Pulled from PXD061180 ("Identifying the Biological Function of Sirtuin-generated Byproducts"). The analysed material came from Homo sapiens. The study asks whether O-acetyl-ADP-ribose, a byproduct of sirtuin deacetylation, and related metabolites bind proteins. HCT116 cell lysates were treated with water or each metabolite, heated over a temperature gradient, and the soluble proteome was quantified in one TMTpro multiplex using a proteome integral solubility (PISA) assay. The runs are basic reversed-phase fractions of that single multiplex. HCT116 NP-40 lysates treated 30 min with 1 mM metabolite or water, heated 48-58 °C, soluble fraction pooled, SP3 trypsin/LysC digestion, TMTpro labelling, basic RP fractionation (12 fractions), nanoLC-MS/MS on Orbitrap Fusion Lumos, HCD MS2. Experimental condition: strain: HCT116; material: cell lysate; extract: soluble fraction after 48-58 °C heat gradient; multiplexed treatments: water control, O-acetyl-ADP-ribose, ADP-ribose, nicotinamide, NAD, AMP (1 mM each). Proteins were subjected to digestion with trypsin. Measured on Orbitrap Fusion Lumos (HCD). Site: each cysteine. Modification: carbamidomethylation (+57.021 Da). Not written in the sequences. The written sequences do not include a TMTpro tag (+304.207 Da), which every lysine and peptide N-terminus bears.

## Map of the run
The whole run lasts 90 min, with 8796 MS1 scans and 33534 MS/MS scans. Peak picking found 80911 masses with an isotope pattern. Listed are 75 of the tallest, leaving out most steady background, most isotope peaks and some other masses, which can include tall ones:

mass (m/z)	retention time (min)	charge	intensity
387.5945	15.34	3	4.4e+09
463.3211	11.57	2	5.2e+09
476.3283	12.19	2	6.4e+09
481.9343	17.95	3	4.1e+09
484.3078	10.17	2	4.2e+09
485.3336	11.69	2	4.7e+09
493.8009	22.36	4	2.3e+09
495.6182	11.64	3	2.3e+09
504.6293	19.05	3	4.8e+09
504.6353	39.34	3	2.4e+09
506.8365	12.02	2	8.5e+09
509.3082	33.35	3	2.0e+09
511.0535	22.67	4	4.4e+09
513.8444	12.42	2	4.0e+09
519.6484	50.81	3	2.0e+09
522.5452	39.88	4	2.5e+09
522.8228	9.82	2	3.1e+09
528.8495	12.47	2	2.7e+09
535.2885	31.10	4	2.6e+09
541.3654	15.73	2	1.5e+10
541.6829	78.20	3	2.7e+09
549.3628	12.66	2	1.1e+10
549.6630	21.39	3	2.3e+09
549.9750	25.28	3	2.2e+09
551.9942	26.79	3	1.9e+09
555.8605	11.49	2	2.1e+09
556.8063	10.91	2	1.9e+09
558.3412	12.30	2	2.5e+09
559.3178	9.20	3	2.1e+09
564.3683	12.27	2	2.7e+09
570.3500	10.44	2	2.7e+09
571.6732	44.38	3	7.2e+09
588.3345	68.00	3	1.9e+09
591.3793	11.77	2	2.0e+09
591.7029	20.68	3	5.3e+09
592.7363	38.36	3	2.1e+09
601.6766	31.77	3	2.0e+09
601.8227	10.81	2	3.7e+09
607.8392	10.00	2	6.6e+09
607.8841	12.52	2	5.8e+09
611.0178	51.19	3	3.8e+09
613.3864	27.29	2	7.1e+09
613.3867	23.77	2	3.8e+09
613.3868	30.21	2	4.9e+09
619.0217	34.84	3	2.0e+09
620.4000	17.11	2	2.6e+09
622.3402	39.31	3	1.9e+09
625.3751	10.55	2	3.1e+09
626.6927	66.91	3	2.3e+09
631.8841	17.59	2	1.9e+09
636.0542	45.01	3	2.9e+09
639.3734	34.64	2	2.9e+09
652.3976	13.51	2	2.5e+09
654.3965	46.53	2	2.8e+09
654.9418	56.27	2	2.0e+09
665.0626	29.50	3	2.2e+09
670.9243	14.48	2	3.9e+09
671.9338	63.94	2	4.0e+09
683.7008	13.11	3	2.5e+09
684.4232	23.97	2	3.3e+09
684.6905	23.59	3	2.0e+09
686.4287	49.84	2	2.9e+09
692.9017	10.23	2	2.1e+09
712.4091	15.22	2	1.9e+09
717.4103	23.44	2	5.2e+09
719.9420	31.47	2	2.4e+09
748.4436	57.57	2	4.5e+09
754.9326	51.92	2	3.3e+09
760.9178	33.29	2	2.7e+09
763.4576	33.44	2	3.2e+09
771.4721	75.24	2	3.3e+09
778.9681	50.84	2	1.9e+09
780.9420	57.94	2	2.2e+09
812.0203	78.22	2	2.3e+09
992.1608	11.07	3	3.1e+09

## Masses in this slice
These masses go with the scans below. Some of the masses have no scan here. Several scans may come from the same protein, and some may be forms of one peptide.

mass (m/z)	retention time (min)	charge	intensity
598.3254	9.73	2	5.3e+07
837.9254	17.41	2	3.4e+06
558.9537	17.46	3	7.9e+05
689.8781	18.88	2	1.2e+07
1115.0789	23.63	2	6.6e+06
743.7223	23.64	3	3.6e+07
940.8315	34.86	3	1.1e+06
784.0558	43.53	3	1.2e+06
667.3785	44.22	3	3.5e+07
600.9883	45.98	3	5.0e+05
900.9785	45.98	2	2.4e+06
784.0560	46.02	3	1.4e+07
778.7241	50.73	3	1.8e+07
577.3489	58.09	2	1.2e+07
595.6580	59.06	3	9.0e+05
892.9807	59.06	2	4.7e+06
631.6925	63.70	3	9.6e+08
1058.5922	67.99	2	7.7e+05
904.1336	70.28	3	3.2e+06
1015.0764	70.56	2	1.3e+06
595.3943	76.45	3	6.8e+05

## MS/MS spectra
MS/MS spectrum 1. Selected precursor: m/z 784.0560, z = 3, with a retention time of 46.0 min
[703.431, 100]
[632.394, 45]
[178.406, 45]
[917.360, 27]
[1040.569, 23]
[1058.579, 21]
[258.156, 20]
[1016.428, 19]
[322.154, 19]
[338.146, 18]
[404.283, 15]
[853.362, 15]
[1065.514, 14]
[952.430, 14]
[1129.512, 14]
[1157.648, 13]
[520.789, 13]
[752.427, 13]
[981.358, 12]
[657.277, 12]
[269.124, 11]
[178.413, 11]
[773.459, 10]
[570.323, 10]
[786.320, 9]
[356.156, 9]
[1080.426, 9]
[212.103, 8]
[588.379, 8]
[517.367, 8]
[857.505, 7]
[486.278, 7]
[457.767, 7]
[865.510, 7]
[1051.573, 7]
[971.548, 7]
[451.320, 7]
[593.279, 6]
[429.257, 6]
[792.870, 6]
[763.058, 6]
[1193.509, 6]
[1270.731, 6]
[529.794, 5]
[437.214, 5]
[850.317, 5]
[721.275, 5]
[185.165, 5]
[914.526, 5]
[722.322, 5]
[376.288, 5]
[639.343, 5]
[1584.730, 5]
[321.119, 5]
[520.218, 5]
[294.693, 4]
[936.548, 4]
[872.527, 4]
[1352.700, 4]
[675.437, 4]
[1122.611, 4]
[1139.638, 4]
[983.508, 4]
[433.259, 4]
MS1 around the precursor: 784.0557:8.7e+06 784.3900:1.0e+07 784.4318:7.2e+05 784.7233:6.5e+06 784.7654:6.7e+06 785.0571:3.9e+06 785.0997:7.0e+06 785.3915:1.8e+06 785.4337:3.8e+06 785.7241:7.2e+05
Plausible peptides: {"VLDAPGGGSVLVMEHM[Oxidation]DM[Oxidation]R": "secure, 99%"}
From: Ketosamine-3-kinase (FN3KRP, Q9HA64)
Peak annotations:
[703.431, 100] <b4+>
[632.394, 45] <b3+>
[178.406, 45] <?>
[917.360, 27] <y7-CH4SO+>
[1040.569, 23] <b9-H2O+>
[1058.579, 21] <b9+>
[258.156, 20] <y2-CH4SO+>
[1016.428, 19] <y8-CH4SO+>
[322.154, 19] <y2+>
[338.146, 18] <?>
[404.283, 15] <b1+>
[853.362, 15] <?>
[1065.514, 14] <?>
[952.430, 14] <?>
[1129.512, 14] <y9-CH4SO+>
[1157.648, 13] <b10+>
[520.789, 13] <?>
[752.427, 13] <?>
[981.358, 12] <y7+>
[657.277, 12] <y5-CH4SO+>
[269.124, 11] <int. PGGG>
[178.413, 11] <?>
[773.459, 10] <?>
[570.323, 10] <?>
[786.320, 9] <y6-CH4SO+>
[356.156, 9] <int. PGGGS>
[1080.426, 9] <y8+>
[212.103, 8] <int. PGG>
[588.379, 8] <?>
[517.367, 8] <b2+>
[857.505, 7] <b6+>
[486.278, 7] <?>
[457.767, 7] <?>
[865.510, 7] <?>
[1051.573, 7] <?>
[971.548, 7] <b8+>
[451.320, 7] <?>
[593.279, 6] <?>
[429.257, 6] <?>
[792.870, 6] <?>
[763.058, 6] <?>
[1193.509, 6] <y9+>
[1270.731, 6] <b11+>
[529.794, 5] <?>
[437.214, 5] <?>
[850.317, 5] <y6+>
[721.275, 5] <y5+>
[185.165, 5] <?>
[914.526, 5] <b7+>
[722.322, 5] <?>
[376.288, 5] <a1+>
[639.343, 5] <?>
[1584.730, 5] <?>
[321.119, 5] <?>
[520.218, 5] <y4-CH4SO+>
[294.693, 4] <?>
[936.548, 4] <?>
[872.527, 4] <?>
[1352.700, 4] <?>
[675.437, 4] <a4+>
[1122.611, 4] <?>
[1139.638, 4] <b10-H2O+>
[983.508, 4] <?>
[433.259, 4] <?>
Probable second peptide in the scan: NYGILADATEQVGQHK, 3+, precursor 784.77. Ions: y1+ 451.32, y2+ 588.38, b3+ 639.34, b4+ 752.43, y4+ 773.46, b5+ 865.51, y5+ 872.53, b6+ 936.55, b7+ 1051.57, b8+ 1122.61, b10+ 1352.70

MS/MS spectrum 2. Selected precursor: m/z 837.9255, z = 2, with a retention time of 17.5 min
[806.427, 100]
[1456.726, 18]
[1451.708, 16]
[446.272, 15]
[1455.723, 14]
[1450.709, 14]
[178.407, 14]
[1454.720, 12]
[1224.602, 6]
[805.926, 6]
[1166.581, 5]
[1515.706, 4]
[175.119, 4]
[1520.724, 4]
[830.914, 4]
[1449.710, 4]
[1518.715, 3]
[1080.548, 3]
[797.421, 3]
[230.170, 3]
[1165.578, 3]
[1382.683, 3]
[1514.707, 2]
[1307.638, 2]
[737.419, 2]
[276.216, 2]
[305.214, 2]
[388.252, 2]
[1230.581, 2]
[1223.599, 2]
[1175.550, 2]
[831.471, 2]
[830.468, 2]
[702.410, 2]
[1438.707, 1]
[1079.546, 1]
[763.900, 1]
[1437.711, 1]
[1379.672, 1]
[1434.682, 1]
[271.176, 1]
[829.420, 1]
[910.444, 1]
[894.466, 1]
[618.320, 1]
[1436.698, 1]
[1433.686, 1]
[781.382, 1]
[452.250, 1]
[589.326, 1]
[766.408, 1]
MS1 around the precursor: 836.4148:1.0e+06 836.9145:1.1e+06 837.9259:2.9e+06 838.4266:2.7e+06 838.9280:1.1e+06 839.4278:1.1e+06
Plausible peptides: {"M[Oxidation]GSGIQYGDASLR": "probable, 90%"}
From: Ras-related protein Rab-4B (RAB4B, P61018)
Peak annotations:
[806.427, 100] <?>
[1456.726, 18] <?>
[1451.708, 16] <?>
[446.272, 15] <y4+>
[1455.723, 14] <?>
[1450.709, 14] <?>
[178.407, 14] <?>
[1454.720, 12] <?>
[1224.602, 6] <?>
[805.926, 6] <p-CH4SO++>
[1166.581, 5] <y11+>
[1515.706, 4] <?>
[175.119, 4] <y1+>
[1520.724, 4] <?>
[830.914, 4] <?>
[1449.710, 4] <?>
[1518.715, 3] <?>
[1080.548, 3] <?>
[797.421, 3] <?>
[230.170, 3] <?>
[1165.578, 3] <b9-CH4SO+>
[1382.683, 3] <?>
[1514.707, 2] <?>
[1307.638, 2] <?>
[737.419, 2] <?>
[276.216, 2] <?>
[305.214, 2] <tag ion>
[388.252, 2] <?>
[1230.581, 2] <?>
[1223.599, 2] <y12+>
[1175.550, 2] <?>
[831.471, 2] <b6-CH4SO+ isotope>
[830.468, 2] <b6-CH4SO+>
[702.410, 2] <b5-CH4SO+>
[1438.707, 1] <?>
[1079.546, 1] <y10+>
[763.900, 1] <?>
[1437.711, 1] <?>
[1379.672, 1] <?>
[1434.682, 1] <?>
[271.176, 1] <y2-NH3+>
[829.420, 1] <?>
[910.444, 1] <?>
[894.466, 1] <b6+>
[618.320, 1] <y6+>
[1436.698, 1] <?>
[1433.686, 1] <?>
[781.382, 1] <y7+>
[452.250, 1] <b1+>
[589.326, 1] <b4-CH4SO+>
[766.408, 1] <b5+>

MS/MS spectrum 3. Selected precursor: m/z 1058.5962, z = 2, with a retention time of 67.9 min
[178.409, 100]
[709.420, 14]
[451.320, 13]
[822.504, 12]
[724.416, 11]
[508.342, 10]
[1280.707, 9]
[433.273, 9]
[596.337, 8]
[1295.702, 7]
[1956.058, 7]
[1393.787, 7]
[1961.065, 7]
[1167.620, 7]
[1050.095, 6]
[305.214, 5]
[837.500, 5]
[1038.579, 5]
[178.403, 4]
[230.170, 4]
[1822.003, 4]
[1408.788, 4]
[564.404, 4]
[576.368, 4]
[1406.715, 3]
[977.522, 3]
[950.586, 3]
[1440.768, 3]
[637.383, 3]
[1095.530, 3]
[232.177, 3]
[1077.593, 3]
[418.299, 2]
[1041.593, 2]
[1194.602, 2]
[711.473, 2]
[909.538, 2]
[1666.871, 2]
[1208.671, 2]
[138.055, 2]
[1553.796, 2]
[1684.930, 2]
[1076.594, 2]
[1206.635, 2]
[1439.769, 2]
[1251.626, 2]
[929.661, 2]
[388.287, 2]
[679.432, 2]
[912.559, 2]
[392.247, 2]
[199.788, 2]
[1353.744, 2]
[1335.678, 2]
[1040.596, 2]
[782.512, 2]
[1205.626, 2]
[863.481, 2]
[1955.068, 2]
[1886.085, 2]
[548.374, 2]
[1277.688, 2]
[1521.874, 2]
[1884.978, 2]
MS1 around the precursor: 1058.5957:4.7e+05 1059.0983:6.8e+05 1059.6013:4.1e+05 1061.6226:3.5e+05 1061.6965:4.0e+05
Plausible peptides: {"SALTGENVEEAFLK": "probable, 90%"}
From: Ras-related protein Rab-4B (RAB4B, P61018)
Peak annotations:
[178.409, 100] <?>
[709.420, 14] <?>
[451.320, 13] <y1+>
[822.504, 12] <?>
[724.416, 11] <?>
[508.342, 10] <?>
[1280.707, 9] <?>
[433.273, 9] <?>
[596.337, 8] <?>
[1295.702, 7] <?>
[1956.058, 7] <?>
[1393.787, 7] <?>
[1961.065, 7] <?>
[1167.620, 7] <?>
[1050.095, 6] <?>
[305.214, 5] <tag ion>
[837.500, 5] <?>
[1038.579, 5] <?>
[178.403, 4] <?>
[230.170, 4] <?>
[1822.003, 4] <?>
[1408.788, 4] <?>
[564.404, 4] <y2+>
[576.368, 4] <b3+>
[1406.715, 3] <?>
[977.522, 3] <b7+>
[950.586, 3] <?>
[1440.768, 3] <y10+ isotope>
[637.383, 3] <?>
[1095.530, 3] <?>
[232.177, 3] <?>
[1077.593, 3] <b8+ isotope>
[418.299, 2] <?>
[1041.593, 2] <?>
[1194.602, 2] <?>
[711.473, 2] <y3+>
[909.538, 2] <?>
[1666.871, 2] <?>
[1208.671, 2] <?>
[138.055, 2] <?>
[1553.796, 2] <?>
[1684.930, 2] <?>
[1076.594, 2] <b8+>
[1206.635, 2] <b9+ isotope>
[1439.769, 2] <y10+>
[1251.626, 2] <?>
[929.661, 2] <?>
[388.287, 2] <?>
[679.432, 2] <?>
[912.559, 2] <?>
[392.247, 2] <b1+>
[199.788, 2] <?>
[1353.744, 2] <?>
[1335.678, 2] <?>
[1040.596, 2] <y6+>
[782.512, 2] <y4+>
[1205.626, 2] <b9+>
[863.481, 2] <b6+>
[1955.068, 2] <?>
[1886.085, 2] <?>
[548.374, 2] <a3+>
[1277.688, 2] <?>
[1521.874, 2] <?>
[1884.978, 2] <?>

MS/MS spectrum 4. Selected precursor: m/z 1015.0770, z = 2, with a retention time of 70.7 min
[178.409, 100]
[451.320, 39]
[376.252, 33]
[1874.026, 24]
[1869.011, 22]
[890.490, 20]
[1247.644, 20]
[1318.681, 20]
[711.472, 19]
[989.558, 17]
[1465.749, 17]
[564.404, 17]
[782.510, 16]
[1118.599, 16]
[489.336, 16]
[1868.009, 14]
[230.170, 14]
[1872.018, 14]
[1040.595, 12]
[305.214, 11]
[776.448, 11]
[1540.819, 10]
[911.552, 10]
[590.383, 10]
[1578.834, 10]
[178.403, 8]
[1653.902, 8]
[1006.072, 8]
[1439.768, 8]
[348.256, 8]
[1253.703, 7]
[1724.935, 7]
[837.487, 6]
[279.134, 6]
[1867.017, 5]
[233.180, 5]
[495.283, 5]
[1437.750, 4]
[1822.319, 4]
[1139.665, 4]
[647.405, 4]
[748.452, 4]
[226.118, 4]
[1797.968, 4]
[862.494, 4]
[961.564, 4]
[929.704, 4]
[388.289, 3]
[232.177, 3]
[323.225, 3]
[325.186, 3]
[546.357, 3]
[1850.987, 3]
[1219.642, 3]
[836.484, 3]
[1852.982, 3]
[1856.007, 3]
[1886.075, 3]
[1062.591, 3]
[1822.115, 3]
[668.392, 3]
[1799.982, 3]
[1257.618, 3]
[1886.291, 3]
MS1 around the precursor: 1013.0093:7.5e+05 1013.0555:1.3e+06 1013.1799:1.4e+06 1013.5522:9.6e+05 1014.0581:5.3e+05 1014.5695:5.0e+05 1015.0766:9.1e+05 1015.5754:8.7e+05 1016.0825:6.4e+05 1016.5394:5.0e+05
Relative to scan 3, the neutral mass is about 87.04 Da lighter. The peaks in common include that scan's y1+, y2+, y3+, y4+, y6+ and y10+. Shifted by that mass: that scan's b3+ to 489.34 (b2+ here), b6+ to 776.45 (b5+ here), b7+ to 890.49 (b6+ here), b8+ to 989.56 (b7+ here), b9+ to 1118.60 (b8+ here).
Plausible peptides: {"ALTGENVEEAFLK": "secure, 99%"}
From: Ras-related protein Rab-4B (RAB4B, P61018)
Peak annotations:
[178.409, 100] <?>
[451.320, 39] <y1+>
[376.252, 33] <b1+>
[1874.026, 24] <?>
[1869.011, 22] <?>
[890.490, 20] <b6+>
[1247.644, 20] <b9+>
[1318.681, 20] <b10+>
[711.472, 19] <y3+>
[989.558, 17] <b7+>
[1465.749, 17] <b11+>
[564.404, 17] <y2+>
[782.510, 16] <y4+>
[1118.599, 16] <b8+>
[489.336, 16] <b2+>
[1868.009, 14] <?>
[230.170, 14] <?>
[1872.018, 14] <?>
[1040.595, 12] <y6+>
[305.214, 11] <tag ion>
[776.448, 11] <b5+>
[1540.819, 10] <y11+>
[911.552, 10] <y5+>
[590.383, 10] <b3+>
[1578.834, 10] <b12+>
[178.403, 8] <?>
[1653.902, 8] <y12+>
[1006.072, 8] <p-H2O++>
[1439.768, 8] <y10+>
[348.256, 8] <a1+>
[1253.703, 7] <y8+>
[1724.935, 7] <?>
[837.487, 6] <?>
[279.134, 6] <?>
[1867.017, 5] <?>
[233.180, 5] <?>
[495.283, 5] <?>
[1437.750, 4] <a11+>
[1822.319, 4] <?>
[1139.665, 4] <y7+>
[647.405, 4] <b4+>
[748.452, 4] <a5+>
[226.118, 4] <?>
[1797.968, 4] <?>
[862.494, 4] <a6+>
[961.564, 4] <a7+>
[929.704, 4] <?>
[388.289, 3] <?>
[232.177, 3] <?>
[323.225, 3] <?>
[325.186, 3] <?>
[546.357, 3] <?>
[1850.987, 3] <?>
[1219.642, 3] <a9+>
[836.484, 3] <?>
[1852.982, 3] <?>
[1856.007, 3] <?>
[1886.075, 3] <?>
[1062.591, 3] <?>
[1822.115, 3] <?>
[668.392, 3] <?>
[1799.982, 3] <?>
[1257.618, 3] <?>
[1886.291, 3] <?>

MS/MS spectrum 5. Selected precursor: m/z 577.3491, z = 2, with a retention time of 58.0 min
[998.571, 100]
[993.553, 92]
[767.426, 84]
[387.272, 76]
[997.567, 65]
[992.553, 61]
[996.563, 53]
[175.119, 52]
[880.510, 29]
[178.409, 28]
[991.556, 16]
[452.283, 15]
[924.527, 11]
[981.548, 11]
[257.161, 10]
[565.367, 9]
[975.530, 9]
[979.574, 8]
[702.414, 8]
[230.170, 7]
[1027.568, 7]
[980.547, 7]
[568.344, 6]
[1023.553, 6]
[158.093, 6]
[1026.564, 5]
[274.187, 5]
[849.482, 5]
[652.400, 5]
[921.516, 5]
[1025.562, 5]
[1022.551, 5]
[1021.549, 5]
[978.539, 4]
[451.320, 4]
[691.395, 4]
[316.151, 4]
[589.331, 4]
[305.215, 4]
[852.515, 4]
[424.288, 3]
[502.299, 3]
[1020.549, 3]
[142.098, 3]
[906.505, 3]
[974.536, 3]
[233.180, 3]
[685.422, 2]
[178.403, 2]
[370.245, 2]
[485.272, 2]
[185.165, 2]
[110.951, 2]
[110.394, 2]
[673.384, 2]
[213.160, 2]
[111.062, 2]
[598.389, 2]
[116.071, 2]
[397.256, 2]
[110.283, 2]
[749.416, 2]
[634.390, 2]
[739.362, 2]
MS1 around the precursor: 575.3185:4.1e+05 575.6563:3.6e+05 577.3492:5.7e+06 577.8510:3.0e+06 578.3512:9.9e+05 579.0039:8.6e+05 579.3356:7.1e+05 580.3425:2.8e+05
Plausible peptides: {"FLSDIVR": "secure, 99%"}
From: Dual E2 ubiquitin-conjugating enzyme/E3 ubiquitin-protein ligase BIRC6 (BIRC6, Q9NR09)
Peak annotations:
[998.571, 100] <?>
[993.553, 92] <?>
[767.426, 84] <b4+>
[387.272, 76] <y3+>
[997.567, 65] <?>
[992.553, 61] <?>
[996.563, 53] <?>
[175.119, 52] <y1+>
[880.510, 29] <b5+>
[178.409, 28] <?>
[991.556, 16] <?>
[452.283, 15] <b1+>
[924.527, 11] <?>
[981.548, 11] <?>
[257.161, 10] <y2-NH3+>
[565.367, 9] <b2+>
[975.530, 9] <?>
[979.574, 8] <b6+>
[702.414, 8] <y6+>
[230.170, 7] <?>
[1027.568, 7] <?>
[980.547, 7] <?>
[568.344, 6] <p-H2O++>
[1023.553, 6] <?>
[158.093, 6] <y1-NH3+>
[1026.564, 5] <?>
[274.187, 5] <y2+>
[849.482, 5] <?>
[652.400, 5] <b3+>
[921.516, 5] <?>
[1025.562, 5] <?>
[1022.551, 5] <?>
[1021.549, 5] <?>
[978.539, 4] <?>
[451.320, 4] <?>
[691.395, 4] <?>
[316.151, 4] <int. LSD>
[589.331, 4] <y5+>
[305.215, 4] <tag ion>
[852.515, 4] <a5+>
[424.288, 3] <a1+>
[502.299, 3] <y4+>
[1020.549, 3] <?>
[142.098, 3] <?>
[906.505, 3] <?>
[974.536, 3] <?>
[233.180, 3] <?>
[685.422, 2] <?>
[178.403, 2] <?>
[370.245, 2] <y3-NH3+>
[485.272, 2] <y4-NH3+>
[185.165, 2] <?>
[110.951, 2] <?>
[110.394, 2] <?>
[673.384, 2] <?>
[213.160, 2] <?>
[111.062, 2] <?>
[598.389, 2] <?>
[116.071, 2] <?>
[397.256, 2] <?>
[110.283, 2] <?>
[749.416, 2] <b4-H2O+>
[634.390, 2] <b3-H2O+>
[739.362, 2] <?>

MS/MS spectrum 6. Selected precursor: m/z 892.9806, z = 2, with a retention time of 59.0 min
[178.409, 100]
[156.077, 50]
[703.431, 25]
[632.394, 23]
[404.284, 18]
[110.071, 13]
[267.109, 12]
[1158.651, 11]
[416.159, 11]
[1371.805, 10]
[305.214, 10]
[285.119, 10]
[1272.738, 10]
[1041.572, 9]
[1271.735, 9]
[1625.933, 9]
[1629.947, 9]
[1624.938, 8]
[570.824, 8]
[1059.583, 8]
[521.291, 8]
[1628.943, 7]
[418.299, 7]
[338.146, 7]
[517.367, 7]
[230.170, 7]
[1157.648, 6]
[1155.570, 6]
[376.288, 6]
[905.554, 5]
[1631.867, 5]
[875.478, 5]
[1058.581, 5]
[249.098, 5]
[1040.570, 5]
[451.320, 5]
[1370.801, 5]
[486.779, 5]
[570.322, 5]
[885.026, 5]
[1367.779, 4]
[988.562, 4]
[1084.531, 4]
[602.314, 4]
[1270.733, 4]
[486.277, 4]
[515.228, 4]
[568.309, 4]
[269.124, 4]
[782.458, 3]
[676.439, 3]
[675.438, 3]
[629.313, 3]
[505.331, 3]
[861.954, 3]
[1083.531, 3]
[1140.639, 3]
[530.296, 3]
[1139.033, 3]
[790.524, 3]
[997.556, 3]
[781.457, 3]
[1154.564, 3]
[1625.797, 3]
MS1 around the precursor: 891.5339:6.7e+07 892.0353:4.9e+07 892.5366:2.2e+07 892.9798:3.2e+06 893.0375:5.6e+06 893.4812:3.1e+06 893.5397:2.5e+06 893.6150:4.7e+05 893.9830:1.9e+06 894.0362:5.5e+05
Against scan 1, this peptide measures about 565.20 Da lighter. Recurring here: that scan's b1+, b2+, b3+, b4+, b9+, b10+ and b11+. Shifted by that mass: that scan's y5+ to 156.08 (y1+ here), y6+ to 285.12 (y2+ here), y7+ to 416.16 (y3+ here), y8+ to 515.23 (y4+ here).
Plausible peptides: {"VLDAPGGGSVLVMEH": "secure, 99%"}
From: Ketosamine-3-kinase (FN3KRP, Q9HA64)
Peak annotations:
[178.409, 100] <?>
[156.077, 50] <y1+>
[703.431, 25] <b4+>
[632.394, 23] <b3+>
[404.284, 18] <b1+>
[110.071, 13] <H immonium>
[267.109, 12] <y2-H2O+>
[1158.651, 11] <?>
[416.159, 11] <y3+>
[1371.805, 10] <?>
[305.214, 10] <tag ion>
[285.119, 10] <y2+>
[1272.738, 10] <?>
[1041.572, 9] <?>
[1271.735, 9] <?>
[1625.933, 9] <?>
[1629.947, 9] <?>
[1624.938, 8] <?>
[570.824, 8] <?>
[1059.583, 8] <?>
[521.291, 8] <?>
[1628.943, 7] <?>
[418.299, 7] <?>
[338.146, 7] <?>
[517.367, 7] <b2+>
[230.170, 7] <?>
[1157.648, 6] <b10+>
[1155.570, 6] <?>
[376.288, 6] <a1+>
[905.554, 5] <?>
[1631.867, 5] <?>
[875.478, 5] <?>
[1058.581, 5] <b9+>
[249.098, 5] <?>
[1040.570, 5] <b9-H2O+>
[451.320, 5] <?>
[1370.801, 5] <?>
[486.779, 5] <?>
[570.322, 5] <?>
[885.026, 5] <?>
[1367.779, 4] <?>
[988.562, 4] <?>
[1084.531, 4] <?>
[602.314, 4] <?>
[1270.733, 4] <b11+>
[486.277, 4] <?>
[515.228, 4] <y4+>
[568.309, 4] <?>
[269.124, 4] <int. PGGG>
[782.458, 3] <?>
[676.439, 3] <?>
[675.438, 3] <a4+>
[629.313, 3] <?>
[505.331, 3] <?>
[861.954, 3] <?>
[1083.531, 3] <?>
[1140.639, 3] <?>
[530.296, 3] <?>
[1139.033, 3] <?>
[790.524, 3] <?>
[997.556, 3] <?>
[781.457, 3] <?>
[1154.564, 3] <?>
[1625.797, 3] <?>

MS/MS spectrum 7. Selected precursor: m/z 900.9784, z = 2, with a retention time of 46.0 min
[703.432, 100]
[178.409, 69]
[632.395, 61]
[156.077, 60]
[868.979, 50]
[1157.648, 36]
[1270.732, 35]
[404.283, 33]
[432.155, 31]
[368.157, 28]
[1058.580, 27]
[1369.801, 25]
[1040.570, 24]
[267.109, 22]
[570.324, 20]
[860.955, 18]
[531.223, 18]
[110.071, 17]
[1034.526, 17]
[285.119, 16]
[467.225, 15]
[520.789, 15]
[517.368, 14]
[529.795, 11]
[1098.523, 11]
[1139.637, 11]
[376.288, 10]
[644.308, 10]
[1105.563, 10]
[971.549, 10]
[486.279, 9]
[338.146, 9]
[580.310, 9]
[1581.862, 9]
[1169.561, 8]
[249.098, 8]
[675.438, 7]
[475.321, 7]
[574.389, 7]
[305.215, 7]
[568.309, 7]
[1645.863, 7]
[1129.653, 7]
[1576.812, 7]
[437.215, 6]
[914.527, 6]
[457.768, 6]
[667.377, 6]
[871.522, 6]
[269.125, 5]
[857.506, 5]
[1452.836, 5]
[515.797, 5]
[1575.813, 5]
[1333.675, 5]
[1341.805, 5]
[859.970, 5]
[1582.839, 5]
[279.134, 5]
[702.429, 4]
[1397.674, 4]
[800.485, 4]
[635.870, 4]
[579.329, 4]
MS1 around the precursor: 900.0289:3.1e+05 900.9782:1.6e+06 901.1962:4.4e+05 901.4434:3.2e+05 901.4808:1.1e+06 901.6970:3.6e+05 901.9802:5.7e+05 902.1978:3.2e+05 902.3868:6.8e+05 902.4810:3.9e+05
Relative to scan 6, the neutral mass is about 16.00 Da heavier. Recurring here: scan 6's b2+, b3+, b4+, b9+, b10+, b11+, y1+ and y2+. Moved by the same mass: scan 6's y3+ to 432.16, y4+ to 531.22.
Plausible peptides: {"VLDAPGGGSVLVM[Oxidation]EH": "secure, 99%"}
From: Ketosamine-3-kinase (FN3KRP, Q9HA64)
Peak annotations:
[703.432, 100] <b4+>
[178.409, 69] <?>
[632.395, 61] <b3+>
[156.077, 60] <y1+>
[868.979, 50] <p-CH4SO++>
[1157.648, 36] <b10+>
[1270.732, 35] <b11+>
[404.283, 33] <b1+>
[432.155, 31] <y3+>
[368.157, 28] <y3-CH4SO+>
[1058.580, 27] <b9+>
[1369.801, 25] <b12+>
[1040.570, 24] <b9-H2O+>
[267.109, 22] <y2-H2O+>
[570.324, 20] <?>
[860.955, 18] <?>
[531.223, 18] <y4+>
[110.071, 17] <H immonium>
[1034.526, 17] <y11-CH4SO+>
[285.119, 16] <y2+>
[467.225, 15] <y4-CH4SO+>
[520.789, 15] <?>
[517.368, 14] <b2+>
[529.795, 11] <?>
[1098.523, 11] <y11+>
[1139.637, 11] <b10-H2O+>
[376.288, 10] <a1+>
[644.308, 10] <y5+>
[1105.563, 10] <y12-CH4SO+>
[971.549, 10] <b8+>
[486.279, 9] <?>
[338.146, 9] <?>
[580.310, 9] <y5-CH4SO+>
[1581.862, 9] <?>
[1169.561, 8] <y12+>
[249.098, 8] <?>
[675.438, 7] <a4+>
[475.321, 7] <?>
[574.389, 7] <?>
[305.215, 7] <tag ion>
[568.309, 7] <?>
[1645.863, 7] <?>
[1129.653, 7] <a10+>
[1576.812, 7] <?>
[437.215, 6] <?>
[914.527, 6] <b7+>
[457.768, 6] <?>
[667.377, 6] <?>
[871.522, 6] <?>
[269.125, 5] <int. PGGG>
[857.506, 5] <b6+>
[1452.836, 5] <b13-CH4SO+>
[515.797, 5] <?>
[1575.813, 5] <?>
[1333.675, 5] <y14-CH4SO+>
[1341.805, 5] <a12+>
[859.970, 5] <?>
[1582.839, 5] <?>
[279.134, 5] <?>
[702.429, 4] <?>
[1397.674, 4] <y14+>
[800.485, 4] <b5+>
[635.870, 4] <?>
[579.329, 4] <?>

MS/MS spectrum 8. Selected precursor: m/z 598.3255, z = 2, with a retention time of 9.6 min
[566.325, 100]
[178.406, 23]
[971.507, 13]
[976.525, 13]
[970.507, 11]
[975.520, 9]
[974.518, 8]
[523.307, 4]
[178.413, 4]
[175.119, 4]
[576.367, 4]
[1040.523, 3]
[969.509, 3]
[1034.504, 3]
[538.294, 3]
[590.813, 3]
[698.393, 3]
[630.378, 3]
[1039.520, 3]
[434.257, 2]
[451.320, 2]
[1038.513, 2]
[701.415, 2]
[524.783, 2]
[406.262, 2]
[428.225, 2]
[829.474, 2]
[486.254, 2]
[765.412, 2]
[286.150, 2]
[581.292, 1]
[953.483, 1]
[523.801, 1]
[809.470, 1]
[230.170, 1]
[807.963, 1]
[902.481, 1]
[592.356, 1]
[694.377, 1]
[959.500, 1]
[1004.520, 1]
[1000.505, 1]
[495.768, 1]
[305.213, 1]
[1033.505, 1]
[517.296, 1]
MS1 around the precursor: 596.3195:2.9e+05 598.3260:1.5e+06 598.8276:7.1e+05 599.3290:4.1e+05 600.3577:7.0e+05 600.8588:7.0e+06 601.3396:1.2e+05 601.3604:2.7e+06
Plausible peptides: {"EM[Oxidation]IAQQR": "probable, 90%"}
From: Survival of motor neuron-related-splicing factor 30 (SMNDC1, O75940)
Peak annotations:
[566.325, 100] <p-CH4SO++>
[178.406, 23] <?>
[971.507, 13] <?>
[976.525, 13] <?>
[970.507, 11] <?>
[975.520, 9] <?>
[974.518, 8] <?>
[523.307, 4] <?>
[178.413, 4] <?>
[175.119, 4] <y1+>
[576.367, 4] <?>
[1040.523, 3] <?>
[969.509, 3] <?>
[1034.504, 3] <?>
[538.294, 3] <?>
[590.813, 3] <?>
[698.393, 3] <y6-CH4SO+>
[630.378, 3] <b3-CH4SO+>
[1039.520, 3] <?>
[434.257, 2] <b1+>
[451.320, 2] <?>
[1038.513, 2] <?>
[701.415, 2] <b4-CH4SO+>
[524.783, 2] <?>
[406.262, 2] <a1+>
[428.225, 2] <?>
[829.474, 2] <b5-CH4SO+>
[486.254, 2] <?>
[765.412, 2] <b4+>
[286.150, 2] <y2-NH3+>
[581.292, 1] <b2+>
[953.483, 1] <?>
[523.801, 1] <?>
[809.470, 1] <?>
[230.170, 1] <?>
[807.963, 1] <?>
[902.481, 1] <?>
[592.356, 1] <?>
[694.377, 1] <b3+>
[959.500, 1] <?>
[1004.520, 1] <?>
[1000.505, 1] <?>
[495.768, 1] <?>
[305.213, 1] <tag ion>
[1033.505, 1] <?>
[517.296, 1] <b2-CH4SO+>

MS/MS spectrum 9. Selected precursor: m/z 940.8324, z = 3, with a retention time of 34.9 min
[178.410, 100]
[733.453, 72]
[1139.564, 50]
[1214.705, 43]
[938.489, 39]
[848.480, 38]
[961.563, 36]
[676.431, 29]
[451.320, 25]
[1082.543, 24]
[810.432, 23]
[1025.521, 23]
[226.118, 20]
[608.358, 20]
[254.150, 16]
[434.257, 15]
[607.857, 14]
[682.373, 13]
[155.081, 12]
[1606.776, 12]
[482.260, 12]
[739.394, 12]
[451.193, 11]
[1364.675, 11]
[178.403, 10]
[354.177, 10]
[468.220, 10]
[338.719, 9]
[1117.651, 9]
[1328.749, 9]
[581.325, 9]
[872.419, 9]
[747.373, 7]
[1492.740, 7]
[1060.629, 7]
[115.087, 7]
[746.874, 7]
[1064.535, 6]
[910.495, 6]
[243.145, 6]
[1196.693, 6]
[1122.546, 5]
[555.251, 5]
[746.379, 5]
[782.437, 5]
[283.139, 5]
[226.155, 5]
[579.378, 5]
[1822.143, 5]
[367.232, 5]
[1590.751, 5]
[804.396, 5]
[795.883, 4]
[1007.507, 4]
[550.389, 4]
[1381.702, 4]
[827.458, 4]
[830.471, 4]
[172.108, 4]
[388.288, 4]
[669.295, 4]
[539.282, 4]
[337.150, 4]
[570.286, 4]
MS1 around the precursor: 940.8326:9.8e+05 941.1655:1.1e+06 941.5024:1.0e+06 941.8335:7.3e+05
Plausible peptides: {"EFTGAQSGGPQQNPGVLDGPQK": "secure, 99%"}
From: B-cell CLL/lymphoma 9 protein (BCL9, O00512)
Peak annotations:
[178.410, 100] <?>
[733.453, 72] <y4+>
[1139.564, 50] <b9+>
[1214.705, 43] <y9+>
[938.489, 39] <b6+>
[848.480, 38] <y5+>
[961.563, 36] <y6+>
[676.431, 29] <y3+>
[451.320, 25] <y1+>
[1082.543, 24] <b8+>
[810.432, 23] <b5+>
[1025.521, 23] <b7+>
[226.118, 20] <int. PQ>
[608.358, 20] <y9++ isotope>
[254.150, 16] <int. PGV>
[434.257, 15] <b1+>
[607.857, 14] <y9++>
[682.373, 13] <b3+>
[155.081, 12] <int. GP>
[1606.776, 12] <b13+>
[482.260, 12] <int. PGVLD>
[739.394, 12] <b4+>
[451.193, 11] <?>
[1364.675, 11] <b11+>
[178.403, 10] <?>
[354.177, 10] <int. PQQ>
[468.220, 10] <int. PQQN>
[338.719, 9] <y3++>
[1117.651, 9] <y8+>
[1328.749, 9] <y10+>
[581.325, 9] <b2+>
[872.419, 9] <?>
[747.373, 7] <?>
[1492.740, 7] <b12+>
[1060.629, 7] <y7+>
[115.087, 7] <?>
[746.874, 7] <?>
[1064.535, 6] <b8-H2O+>
[910.495, 6] <a6+>
[243.145, 6] <?>
[1196.693, 6] <y9-H2O+>
[1122.546, 5] <b9-NH3+>
[555.251, 5] <?>
[746.379, 5] <?>
[782.437, 5] <a5+>
[283.139, 5] <int. GPQ>
[226.155, 5] <?>
[579.378, 5] <y2+>
[1822.143, 5] <?>
[367.232, 5] <y4++>
[1590.751, 5] <?>
[804.396, 5] <?>
[795.883, 4] <?>
[1007.507, 4] <b7-H2O+>
[550.389, 4] <?>
[1381.702, 4] <?>
[827.458, 4] <?>
[830.471, 4] <y5-H2O+>
[172.108, 4] <?>
[388.288, 4] <?>
[669.295, 4] <?>
[539.282, 4] <int. PGVLDG>
[337.150, 4] <?>
[570.286, 4] <?>

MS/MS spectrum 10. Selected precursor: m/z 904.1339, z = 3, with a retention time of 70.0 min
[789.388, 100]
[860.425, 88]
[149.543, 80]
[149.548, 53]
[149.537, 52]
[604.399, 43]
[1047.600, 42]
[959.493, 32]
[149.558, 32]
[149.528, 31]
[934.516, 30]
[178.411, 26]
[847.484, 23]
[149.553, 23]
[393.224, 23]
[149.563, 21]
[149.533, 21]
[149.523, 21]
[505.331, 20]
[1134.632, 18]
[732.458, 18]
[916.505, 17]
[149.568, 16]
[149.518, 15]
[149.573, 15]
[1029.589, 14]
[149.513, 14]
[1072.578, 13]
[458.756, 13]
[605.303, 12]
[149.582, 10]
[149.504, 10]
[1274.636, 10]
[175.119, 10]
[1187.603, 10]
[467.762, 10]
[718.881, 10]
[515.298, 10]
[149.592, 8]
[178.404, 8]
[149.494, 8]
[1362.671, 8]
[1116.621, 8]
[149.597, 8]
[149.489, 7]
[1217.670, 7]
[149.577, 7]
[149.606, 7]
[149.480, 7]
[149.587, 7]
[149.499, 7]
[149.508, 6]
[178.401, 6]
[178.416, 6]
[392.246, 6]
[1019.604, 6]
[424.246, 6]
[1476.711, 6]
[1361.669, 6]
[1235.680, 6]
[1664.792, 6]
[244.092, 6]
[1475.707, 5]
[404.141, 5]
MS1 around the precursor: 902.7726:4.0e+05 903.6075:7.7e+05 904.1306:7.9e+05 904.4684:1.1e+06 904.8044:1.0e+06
Plausible peptides: {"SLVQDSLSTNSSDLVAPSPDAFR": "secure, 99%"}
From: TP53-binding protein 1 (TP53BP1, Q12888)
Peak annotations:
[789.388, 100] <y7+>
[860.425, 88] <y8+>
[149.543, 80] <?>
[149.548, 53] <?>
[149.537, 52] <?>
[604.399, 43] <b3+>
[1047.600, 42] <b7+>
[959.493, 32] <y9+>
[149.558, 32] <?>
[149.528, 31] <?>
[934.516, 30] <b6+>
[178.411, 26] <?>
[847.484, 23] <b5+>
[149.553, 23] <?>
[393.224, 23] <y3+>
[149.563, 21] <?>
[149.533, 21] <?>
[149.523, 21] <?>
[505.331, 20] <b2+>
[1134.632, 18] <b8+>
[732.458, 18] <b4+>
[916.505, 17] <b6-H2O+>
[149.568, 16] <?>
[149.518, 15] <?>
[149.573, 15] <?>
[1029.589, 14] <b7-H2O+>
[149.513, 14] <?>
[1072.578, 13] <y10+>
[458.756, 13] <?>
[605.303, 12] <y5+>
[149.582, 10] <?>
[149.504, 10] <?>
[1274.636, 10] <y12+>
[175.119, 10] <y1+>
[1187.603, 10] <y11+>
[467.762, 10] <?>
[718.881, 10] <?>
[515.298, 10] <?>
[149.592, 8] <?>
[178.404, 8] <?>
[149.494, 8] <?>
[1362.671, 8] <y13+ isotope>
[1116.621, 8] <b8-H2O+>
[149.597, 8] <?>
[149.489, 7] <?>
[1217.670, 7] <b9-H2O+>
[149.577, 7] <?>
[149.606, 7] <?>
[149.480, 7] <?>
[149.587, 7] <?>
[149.499, 7] <?>
[149.508, 6] <?>
[178.401, 6] <?>
[178.416, 6] <?>
[392.246, 6] <b1+>
[1019.604, 6] <a7+>
[424.246, 6] <?>
[1476.711, 6] <y14+ isotope>
[1361.669, 6] <y13+>
[1235.680, 6] <b9+>
[1664.792, 6] <?>
[244.092, 6] <int. QD>
[1475.707, 5] <y14+>
[404.141, 5] <int. NSSD>

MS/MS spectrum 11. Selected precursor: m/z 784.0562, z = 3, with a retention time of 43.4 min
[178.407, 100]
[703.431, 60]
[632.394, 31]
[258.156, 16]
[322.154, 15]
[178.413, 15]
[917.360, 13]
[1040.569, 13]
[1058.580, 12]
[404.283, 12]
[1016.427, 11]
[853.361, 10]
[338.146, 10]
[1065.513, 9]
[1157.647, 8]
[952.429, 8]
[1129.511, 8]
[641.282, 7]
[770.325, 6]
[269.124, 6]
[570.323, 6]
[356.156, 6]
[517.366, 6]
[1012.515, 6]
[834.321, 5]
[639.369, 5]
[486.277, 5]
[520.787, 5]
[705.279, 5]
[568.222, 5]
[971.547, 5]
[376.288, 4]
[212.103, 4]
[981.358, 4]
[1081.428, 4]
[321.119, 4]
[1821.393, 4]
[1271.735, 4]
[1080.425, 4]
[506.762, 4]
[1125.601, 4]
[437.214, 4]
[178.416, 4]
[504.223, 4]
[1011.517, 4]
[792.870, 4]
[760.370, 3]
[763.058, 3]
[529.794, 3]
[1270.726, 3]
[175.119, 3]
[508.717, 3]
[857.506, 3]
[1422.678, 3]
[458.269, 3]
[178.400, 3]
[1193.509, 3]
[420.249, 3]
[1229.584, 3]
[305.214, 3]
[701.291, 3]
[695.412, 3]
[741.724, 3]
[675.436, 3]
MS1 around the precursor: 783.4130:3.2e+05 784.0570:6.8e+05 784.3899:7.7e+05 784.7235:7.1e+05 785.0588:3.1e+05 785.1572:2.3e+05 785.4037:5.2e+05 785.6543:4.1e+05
The same precursor as scan 1, but 3 min earlier. A modification may sit on another residue here, which would move the fragments between the two sites. Shared peaks include that scan's b8+, b9+, b10+, b11+, y2+, y7+, y8+ and y9+.
Plausible peptides: {"VLDAPGGGSVLVM[Oxidation]EHMDM[Oxidation]R": "secure, 99%"}
From: Ketosamine-3-kinase (FN3KRP, Q9HA64)
Peak annotations:
[178.407, 100] <?>
[703.431, 60] <b4+>
[632.394, 31] <b3+>
[258.156, 16] <y2-CH4SO+>
[322.154, 15] <y2+>
[178.413, 15] <?>
[917.360, 13] <y7-CH4SO+>
[1040.569, 13] <b9-H2O+>
[1058.580, 12] <b9+>
[404.283, 12] <b1+>
[1016.427, 11] <y8-CH4SO+>
[853.361, 10] <?>
[338.146, 10] <?>
[1065.513, 9] <?>
[1157.647, 8] <b10+>
[952.429, 8] <?>
[1129.511, 8] <y9-CH4SO+>
[641.282, 7] <y5-CH4SO+>
[770.325, 6] <y6-CH4SO+>
[269.124, 6] <int. PGGG>
[570.323, 6] <?>
[356.156, 6] <int. PGGGS>
[517.366, 6] <b2+>
[1012.515, 6] <?>
[834.321, 5] <y6+>
[639.369, 5] <?>
[486.277, 5] <?>
[520.787, 5] <?>
[705.279, 5] <y5+>
[568.222, 5] <y4+>
[971.547, 5] <b8+>
[376.288, 4] <a1+>
[212.103, 4] <int. PGG>
[981.358, 4] <y7+>
[1081.428, 4] <y8+ isotope>
[321.119, 4] <?>
[1821.393, 4] <?>
[1271.735, 4] <b11+ isotope>
[1080.425, 4] <y8+>
[506.762, 4] <?>
[1125.601, 4] <?>
[437.214, 4] <?>
[178.416, 4] <?>
[504.223, 4] <y4-CH4SO+>
[1011.517, 4] <?>
[792.870, 4] <?>
[760.370, 3] <?>
[763.058, 3] <?>
[529.794, 3] <?>
[1270.726, 3] <b11+>
[175.119, 3] <y1+>
[508.717, 3] <?>
[857.506, 3] <b6+>
[1422.678, 3] <?>
[458.269, 3] <?>
[178.400, 3] <?>
[1193.509, 3] <y9+>
[420.249, 3] <?>
[1229.584, 3] <?>
[305.214, 3] <tag ion>
[701.291, 3] <?>
[695.412, 3] <?>
[741.724, 3] <?>
[675.436, 3] <a4+>

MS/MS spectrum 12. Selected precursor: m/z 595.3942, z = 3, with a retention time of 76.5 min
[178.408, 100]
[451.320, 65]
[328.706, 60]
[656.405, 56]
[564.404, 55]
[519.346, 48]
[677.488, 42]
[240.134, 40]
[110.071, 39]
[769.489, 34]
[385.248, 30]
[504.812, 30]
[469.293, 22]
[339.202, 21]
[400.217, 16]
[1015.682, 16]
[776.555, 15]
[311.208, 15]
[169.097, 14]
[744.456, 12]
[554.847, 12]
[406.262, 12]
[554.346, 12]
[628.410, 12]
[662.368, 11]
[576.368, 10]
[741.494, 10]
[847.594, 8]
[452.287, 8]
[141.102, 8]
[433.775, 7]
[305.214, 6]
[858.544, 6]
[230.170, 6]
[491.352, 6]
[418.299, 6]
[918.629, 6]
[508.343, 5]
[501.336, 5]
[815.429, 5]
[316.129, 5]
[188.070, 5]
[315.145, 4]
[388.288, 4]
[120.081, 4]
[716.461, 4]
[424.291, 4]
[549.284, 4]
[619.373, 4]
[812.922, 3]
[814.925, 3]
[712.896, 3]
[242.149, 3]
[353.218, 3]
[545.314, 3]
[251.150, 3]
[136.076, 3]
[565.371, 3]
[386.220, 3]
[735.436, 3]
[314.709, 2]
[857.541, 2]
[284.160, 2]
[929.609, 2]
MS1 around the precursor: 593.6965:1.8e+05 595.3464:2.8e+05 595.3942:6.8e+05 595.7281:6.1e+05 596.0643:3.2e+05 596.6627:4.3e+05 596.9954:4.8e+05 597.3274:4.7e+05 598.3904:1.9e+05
Plausible peptides: {"TIHLPAAVLLK": "secure, 99%"}
From: Dual E2 ubiquitin-conjugating enzyme/E3 ubiquitin-protein ligase BIRC6 (BIRC6, Q9NR09)
Peak annotations:
[178.408, 100] <?>
[451.320, 65] <y1+>
[328.706, 60] <b3++>
[656.405, 56] <b3+>
[564.404, 55] <y2+>
[519.346, 48] <b2+>
[677.488, 42] <y3+>
[240.134, 40] <int. PAA>
[110.071, 39] <H immonium>
[769.489, 34] <b4+>
[385.248, 30] <b4++>
[504.812, 30] <b7++>
[469.293, 22] <b6++>
[339.202, 21] <int. PAAV>
[400.217, 16] <?>
[1015.682, 16] <y7+>
[776.555, 15] <y4+>
[311.208, 15] <?>
[169.097, 14] <int. PA>
[744.456, 12] <?>
[554.847, 12] <b8++ isotope>
[406.262, 12] <b1+>
[554.346, 12] <b8++>
[628.410, 12] <a3+>
[662.368, 11] <?>
[576.368, 10] <?>
[741.494, 10] <a4+>
[847.594, 8] <y5+>
[452.287, 8] <int. PAAVL>
[141.102, 8] <int. PA-CO>
[433.775, 7] <b5++>
[305.214, 6] <tag ion>
[858.544, 6] <?>
[230.170, 6] <?>
[491.352, 6] <a2+>
[418.299, 6] <?>
[918.629, 6] <y6+>
[508.343, 5] <y7++>
[501.336, 5] <b2-H2O+>
[815.429, 5] <?>
[316.129, 5] <?>
[188.070, 5] <?>
[315.145, 4] <?>
[388.288, 4] <?>
[120.081, 4] <?>
[716.461, 4] <?>
[424.291, 4] <?>
[549.284, 4] <?>
[619.373, 4] <?>
[812.922, 3] <?>
[814.925, 3] <?>
[712.896, 3] <?>
[242.149, 3] <int. AAV>
[353.218, 3] <int. LPAA>
[545.314, 3] <?>
[251.150, 3] <int. IH>
[136.076, 3] <?>
[565.371, 3] <int. PAAVLL>
[386.220, 3] <?>
[735.436, 3] <?>
[314.709, 2] <?>
[857.541, 2] <?>
[284.160, 2] <?>
[929.609, 2] <?>

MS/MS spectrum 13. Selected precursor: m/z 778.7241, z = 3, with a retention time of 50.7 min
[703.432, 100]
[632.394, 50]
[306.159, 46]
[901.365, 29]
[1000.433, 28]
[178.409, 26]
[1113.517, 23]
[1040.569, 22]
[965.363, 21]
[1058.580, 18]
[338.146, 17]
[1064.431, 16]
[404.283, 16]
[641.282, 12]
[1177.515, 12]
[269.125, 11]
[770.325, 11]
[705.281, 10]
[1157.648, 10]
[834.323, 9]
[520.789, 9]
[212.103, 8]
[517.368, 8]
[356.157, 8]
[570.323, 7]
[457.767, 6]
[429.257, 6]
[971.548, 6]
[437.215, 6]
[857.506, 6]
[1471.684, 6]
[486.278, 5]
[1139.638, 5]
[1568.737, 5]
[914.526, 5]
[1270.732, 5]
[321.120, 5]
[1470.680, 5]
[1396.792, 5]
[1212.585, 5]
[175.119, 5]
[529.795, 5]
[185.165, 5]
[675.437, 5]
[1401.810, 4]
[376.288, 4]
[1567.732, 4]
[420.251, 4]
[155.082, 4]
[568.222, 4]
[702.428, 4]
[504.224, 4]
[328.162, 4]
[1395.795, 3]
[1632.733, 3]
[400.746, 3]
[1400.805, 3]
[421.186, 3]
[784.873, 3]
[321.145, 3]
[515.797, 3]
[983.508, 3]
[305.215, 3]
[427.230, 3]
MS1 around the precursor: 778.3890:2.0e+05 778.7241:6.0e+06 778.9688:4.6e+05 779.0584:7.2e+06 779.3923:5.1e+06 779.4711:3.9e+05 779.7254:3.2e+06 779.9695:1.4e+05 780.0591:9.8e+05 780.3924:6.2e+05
Compared with scan 1, this peptide measures about 16.00 Da lighter. The peaks in common include that scan's b3+, b4+, b6+, b7+, b8+, b9+, b10+ and b11+. Shifted by that mass: that scan's y2+ to 306.16, y5+ to 705.28, y6+ to 834.32, y7+ to 965.36, y8+ to 1064.43.
Plausible peptides: {"VLDAPGGGSVLVMEHM[Oxidation]DMR": "secure, 99%"}
From: Ketosamine-3-kinase (FN3KRP, Q9HA64)
Peak annotations:
[703.432, 100] <b4+>
[632.394, 50] <b3+>
[306.159, 46] <y2+>
[901.365, 29] <y7-CH4SO+>
[1000.433, 28] <y8-CH4SO+>
[178.409, 26] <?>
[1113.517, 23] <y9-CH4SO+>
[1040.569, 22] <b9-H2O+>
[965.363, 21] <y7+>
[1058.580, 18] <b9+>
[338.146, 17] <?>
[1064.431, 16] <y8+>
[404.283, 16] <b1+>
[641.282, 12] <y5-CH4SO+>
[1177.515, 12] <y9+>
[269.125, 11] <int. PGGG>
[770.325, 11] <y6-CH4SO+>
[705.281, 10] <y5+>
[1157.648, 10] <b10+>
[834.323, 9] <y6+>
[520.789, 9] <?>
[212.103, 8] <int. PGG>
[517.368, 8] <b2+>
[356.157, 8] <int. PGGGS>
[570.323, 7] <?>
[457.767, 6] <?>
[429.257, 6] <?>
[971.548, 6] <b8+>
[437.215, 6] <?>
[857.506, 6] <b6+>
[1471.684, 6] <y14-CH4SO+ isotope>
[486.278, 5] <?>
[1139.638, 5] <b10-H2O+>
[1568.737, 5] <y15-CH4SO+ isotope>
[914.526, 5] <b7+>
[1270.732, 5] <b11+>
[321.120, 5] <?>
[1470.680, 5] <y14-CH4SO+>
[1396.792, 5] <?>
[1212.585, 5] <y10-CH4SO+>
[175.119, 5] <y1+>
[529.795, 5] <?>
[185.165, 5] <?>
[675.437, 5] <a4+>
[1401.810, 4] <?>
[376.288, 4] <a1+>
[1567.732, 4] <y15-CH4SO+>
[420.251, 4] <?>
[155.082, 4] <int. PG>
[568.222, 4] <y4+>
[702.428, 4] <?>
[504.224, 4] <y4-CH4SO+>
[328.162, 4] <?>
[1395.795, 3] <?>
[1632.733, 3] <?>
[400.746, 3] <?>
[1400.805, 3] <?>
[421.186, 3] <y3+>
[784.873, 3] <?>
[321.145, 3] <?>
[515.797, 3] <?>
[983.508, 3] <?>
[305.215, 3] <tag ion>
[427.230, 3] <?>

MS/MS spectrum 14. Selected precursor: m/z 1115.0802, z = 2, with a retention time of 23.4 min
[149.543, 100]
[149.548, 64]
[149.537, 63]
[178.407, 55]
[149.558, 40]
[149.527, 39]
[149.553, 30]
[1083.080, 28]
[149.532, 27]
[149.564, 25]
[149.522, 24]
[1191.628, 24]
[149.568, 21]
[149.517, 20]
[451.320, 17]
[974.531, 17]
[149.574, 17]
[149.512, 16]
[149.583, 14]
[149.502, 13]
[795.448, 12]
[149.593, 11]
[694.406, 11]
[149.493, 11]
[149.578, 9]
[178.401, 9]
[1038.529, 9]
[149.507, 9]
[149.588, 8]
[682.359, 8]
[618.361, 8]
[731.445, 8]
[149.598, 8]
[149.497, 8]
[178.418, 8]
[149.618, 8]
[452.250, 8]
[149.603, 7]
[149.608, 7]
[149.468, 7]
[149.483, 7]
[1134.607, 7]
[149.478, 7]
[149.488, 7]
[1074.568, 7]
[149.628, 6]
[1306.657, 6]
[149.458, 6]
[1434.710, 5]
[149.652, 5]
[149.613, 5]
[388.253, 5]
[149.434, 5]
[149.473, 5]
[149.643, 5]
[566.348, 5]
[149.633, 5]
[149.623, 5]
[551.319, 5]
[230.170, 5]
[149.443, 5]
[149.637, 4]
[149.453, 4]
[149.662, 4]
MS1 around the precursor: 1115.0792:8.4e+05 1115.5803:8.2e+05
Plausible peptides: {"M[Oxidation]VMIQDGPQNTGADK": "probable, 90%"}
From: Far upstream element-binding protein 1 (FUBP1, Q96AE4)
Peak annotations:
[149.543, 100] <?>
[149.548, 64] <?>
[149.537, 63] <?>
[178.407, 55] <?>
[149.558, 40] <?>
[149.527, 39] <?>
[149.553, 30] <?>
[1083.080, 28] <p-CH4SO++>
[149.532, 27] <?>
[149.564, 25] <?>
[149.522, 24] <?>
[1191.628, 24] <y9+>
[149.568, 21] <?>
[149.517, 20] <?>
[451.320, 17] <y1+>
[974.531, 17] <b6-CH4SO+>
[149.574, 17] <?>
[149.512, 16] <?>
[149.583, 14] <?>
[149.502, 13] <?>
[795.448, 12] <b4+>
[149.593, 11] <?>
[694.406, 11] <y4+>
[149.493, 11] <?>
[149.578, 9] <?>
[178.401, 9] <?>
[1038.529, 9] <b6+>
[149.507, 9] <?>
[149.588, 8] <?>
[682.359, 8] <b3+>
[618.361, 8] <b3-CH4SO+>
[731.445, 8] <b4-CH4SO+>
[149.598, 8] <?>
[149.497, 8] <?>
[178.418, 8] <?>
[149.618, 8] <?>
[452.250, 8] <b1+>
[149.603, 7] <?>
[149.608, 7] <?>
[149.468, 7] <?>
[149.483, 7] <?>
[1134.607, 7] <y8+>
[149.478, 7] <?>
[149.488, 7] <?>
[1074.568, 7] <?>
[149.628, 6] <?>
[1306.657, 6] <y10+>
[149.458, 6] <?>
[1434.710, 5] <b10+>
[149.652, 5] <?>
[149.613, 5] <?>
[388.253, 5] <?>
[149.434, 5] <?>
[149.473, 5] <?>
[149.643, 5] <?>
[566.348, 5] <y2+>
[149.633, 5] <?>
[149.623, 5] <?>
[551.319, 5] <b2+>
[230.170, 5] <?>
[149.443, 5] <?>
[149.637, 4] <?>
[149.453, 4] <?>
[149.662, 4] <?>

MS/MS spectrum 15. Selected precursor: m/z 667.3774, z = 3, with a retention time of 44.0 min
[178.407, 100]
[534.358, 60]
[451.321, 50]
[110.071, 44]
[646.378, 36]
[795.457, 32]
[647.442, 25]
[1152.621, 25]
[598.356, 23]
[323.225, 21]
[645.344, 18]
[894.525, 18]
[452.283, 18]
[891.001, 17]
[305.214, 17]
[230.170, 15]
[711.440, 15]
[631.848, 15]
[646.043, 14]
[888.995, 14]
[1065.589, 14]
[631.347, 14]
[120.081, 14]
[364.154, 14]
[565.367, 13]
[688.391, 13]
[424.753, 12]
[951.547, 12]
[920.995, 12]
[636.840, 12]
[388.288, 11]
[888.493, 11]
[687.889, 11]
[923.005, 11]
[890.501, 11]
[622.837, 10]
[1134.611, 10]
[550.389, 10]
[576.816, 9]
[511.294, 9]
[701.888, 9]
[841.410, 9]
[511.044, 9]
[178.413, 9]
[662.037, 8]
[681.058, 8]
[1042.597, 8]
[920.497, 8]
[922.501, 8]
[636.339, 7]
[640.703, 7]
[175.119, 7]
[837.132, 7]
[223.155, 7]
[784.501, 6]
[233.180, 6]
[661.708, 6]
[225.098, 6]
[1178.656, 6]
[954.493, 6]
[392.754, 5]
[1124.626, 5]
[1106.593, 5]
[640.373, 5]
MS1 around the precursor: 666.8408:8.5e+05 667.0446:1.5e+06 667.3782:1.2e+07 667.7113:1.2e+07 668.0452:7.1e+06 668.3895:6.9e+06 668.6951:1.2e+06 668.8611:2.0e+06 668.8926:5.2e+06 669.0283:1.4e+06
Plausible peptides: {"FLTEVGNSHIM[Oxidation]K": "secure, 99%"}
From: Dual E2 ubiquitin-conjugating enzyme/E3 ubiquitin-protein ligase BIRC6 (BIRC6, Q9NR09)
Peak annotations:
[178.407, 100] <?>
[534.358, 60] <y2-CH4SO+>
[451.321, 50] <y1+>
[110.071, 44] <H immonium>
[646.378, 36] <?>
[795.457, 32] <b4+>
[647.442, 25] <y3-CH4SO+>
[1152.621, 25] <b8+>
[598.356, 23] <y2+>
[323.225, 21] <?>
[645.344, 18] <b9++>
[894.525, 18] <b5+>
[452.283, 18] <b1+>
[891.001, 17] <?>
[305.214, 17] <tag ion>
[230.170, 15] <?>
[711.440, 15] <y3+>
[631.848, 15] <?>
[646.043, 14] <p-CH4SO+++>
[888.995, 14] <?>
[1065.589, 14] <b7+>
[631.347, 14] <?>
[120.081, 14] <F immonium>
[364.154, 14] <?>
[565.367, 13] <b2+>
[688.391, 13] <?>
[424.753, 12] <y4++>
[951.547, 12] <b6+>
[920.995, 12] <?>
[636.840, 12] <?>
[388.288, 11] <?>
[888.493, 11] <?>
[687.889, 11] <?>
[923.005, 11] <?>
[890.501, 11] <?>
[622.837, 10] <?>
[1134.611, 10] <b8-H2O+>
[550.389, 10] <?>
[576.816, 9] <?>
[511.294, 9] <?>
[701.888, 9] <b10++>
[841.410, 9] <?>
[511.044, 9] <?>
[178.413, 9] <?>
[662.037, 8] <?>
[681.058, 8] <?>
[1042.597, 8] <y7-CH4SO+>
[920.497, 8] <?>
[922.501, 8] <?>
[636.339, 7] <b9-H2O++>
[640.703, 7] <?>
[175.119, 7] <?>
[837.132, 7] <?>
[223.155, 7] <?>
[784.501, 6] <y4-CH4SO+>
[233.180, 6] <?>
[661.708, 6] <?>
[225.098, 6] <?>
[1178.656, 6] <?>
[954.493, 6] <?>
[392.754, 5] <y4-CH4SO++>
[1124.626, 5] <a8+>
[1106.593, 5] <y7+>
[640.373, 5] <?>

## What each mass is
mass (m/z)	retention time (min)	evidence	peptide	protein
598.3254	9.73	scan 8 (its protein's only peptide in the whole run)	EM[Oxidation]IAQQR	SMNDC1 (rests on one peptide)
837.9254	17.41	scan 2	M[Oxidation]GSGIQYGDASLR	RAB4B
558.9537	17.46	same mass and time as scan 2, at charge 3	M[Oxidation]GSGIQYGDASLR	RAB4B
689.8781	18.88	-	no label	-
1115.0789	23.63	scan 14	M[Oxidation]VMIQDGPQNTGADK	FUBP1
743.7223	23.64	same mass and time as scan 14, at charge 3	M[Oxidation]VMIQDGPQNTGADK	FUBP1
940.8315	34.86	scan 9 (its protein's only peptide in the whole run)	EFTGAQSGGPQQNPGVLDGPQK	BCL9 (rests on one peptide)
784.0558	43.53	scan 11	VLDAPGGGSVLVM[Oxidation]EHMDM[Oxidation]R	FN3KRP
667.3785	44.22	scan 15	FLTEVGNSHIM[Oxidation]K	BIRC6
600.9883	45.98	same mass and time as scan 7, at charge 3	VLDAPGGGSVLVM[Oxidation]EH	FN3KRP
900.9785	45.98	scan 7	VLDAPGGGSVLVM[Oxidation]EH	FN3KRP
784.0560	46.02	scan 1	VLDAPGGGSVLVMEHM[Oxidation]DM[Oxidation]R	FN3KRP
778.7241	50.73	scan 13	VLDAPGGGSVLVMEHM[Oxidation]DMR	FN3KRP
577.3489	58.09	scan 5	FLSDIVR	BIRC6
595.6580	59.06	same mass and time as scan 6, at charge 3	VLDAPGGGSVLVMEH	FN3KRP
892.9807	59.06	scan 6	VLDAPGGGSVLVMEH	FN3KRP
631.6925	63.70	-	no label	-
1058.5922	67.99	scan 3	SALTGENVEEAFLK	RAB4B
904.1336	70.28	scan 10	SLVQDSLSTNSSDLVAPSPDAFR	TP53BP1
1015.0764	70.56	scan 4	ALTGENVEEAFLK	RAB4B
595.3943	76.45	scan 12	TIHLPAAVLLK	BIRC6

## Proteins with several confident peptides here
- Scans 1, 6, 7, 11 and 13: 2 peptides of Ketosamine-3-kinase (FN3KRP, Q9HA64). These scans cover residues 76-94 of its 309 residues.
- Scans 2, 3 and 4: 3 peptides of Ras-related protein Rab-4B (RAB4B, P61018). These scans cover residues 151-164 and 183-195 of its 213 residues.
- Scans 5, 12 and 15: 3 peptides of Dual E2 ubiquitin-conjugating enzyme/E3 ubiquitin-protein ligase BIRC6 (BIRC6, Q9NR09). These scans cover residues 1384-1390, 3211-3221 and 3689-3700 of its 4857 residues.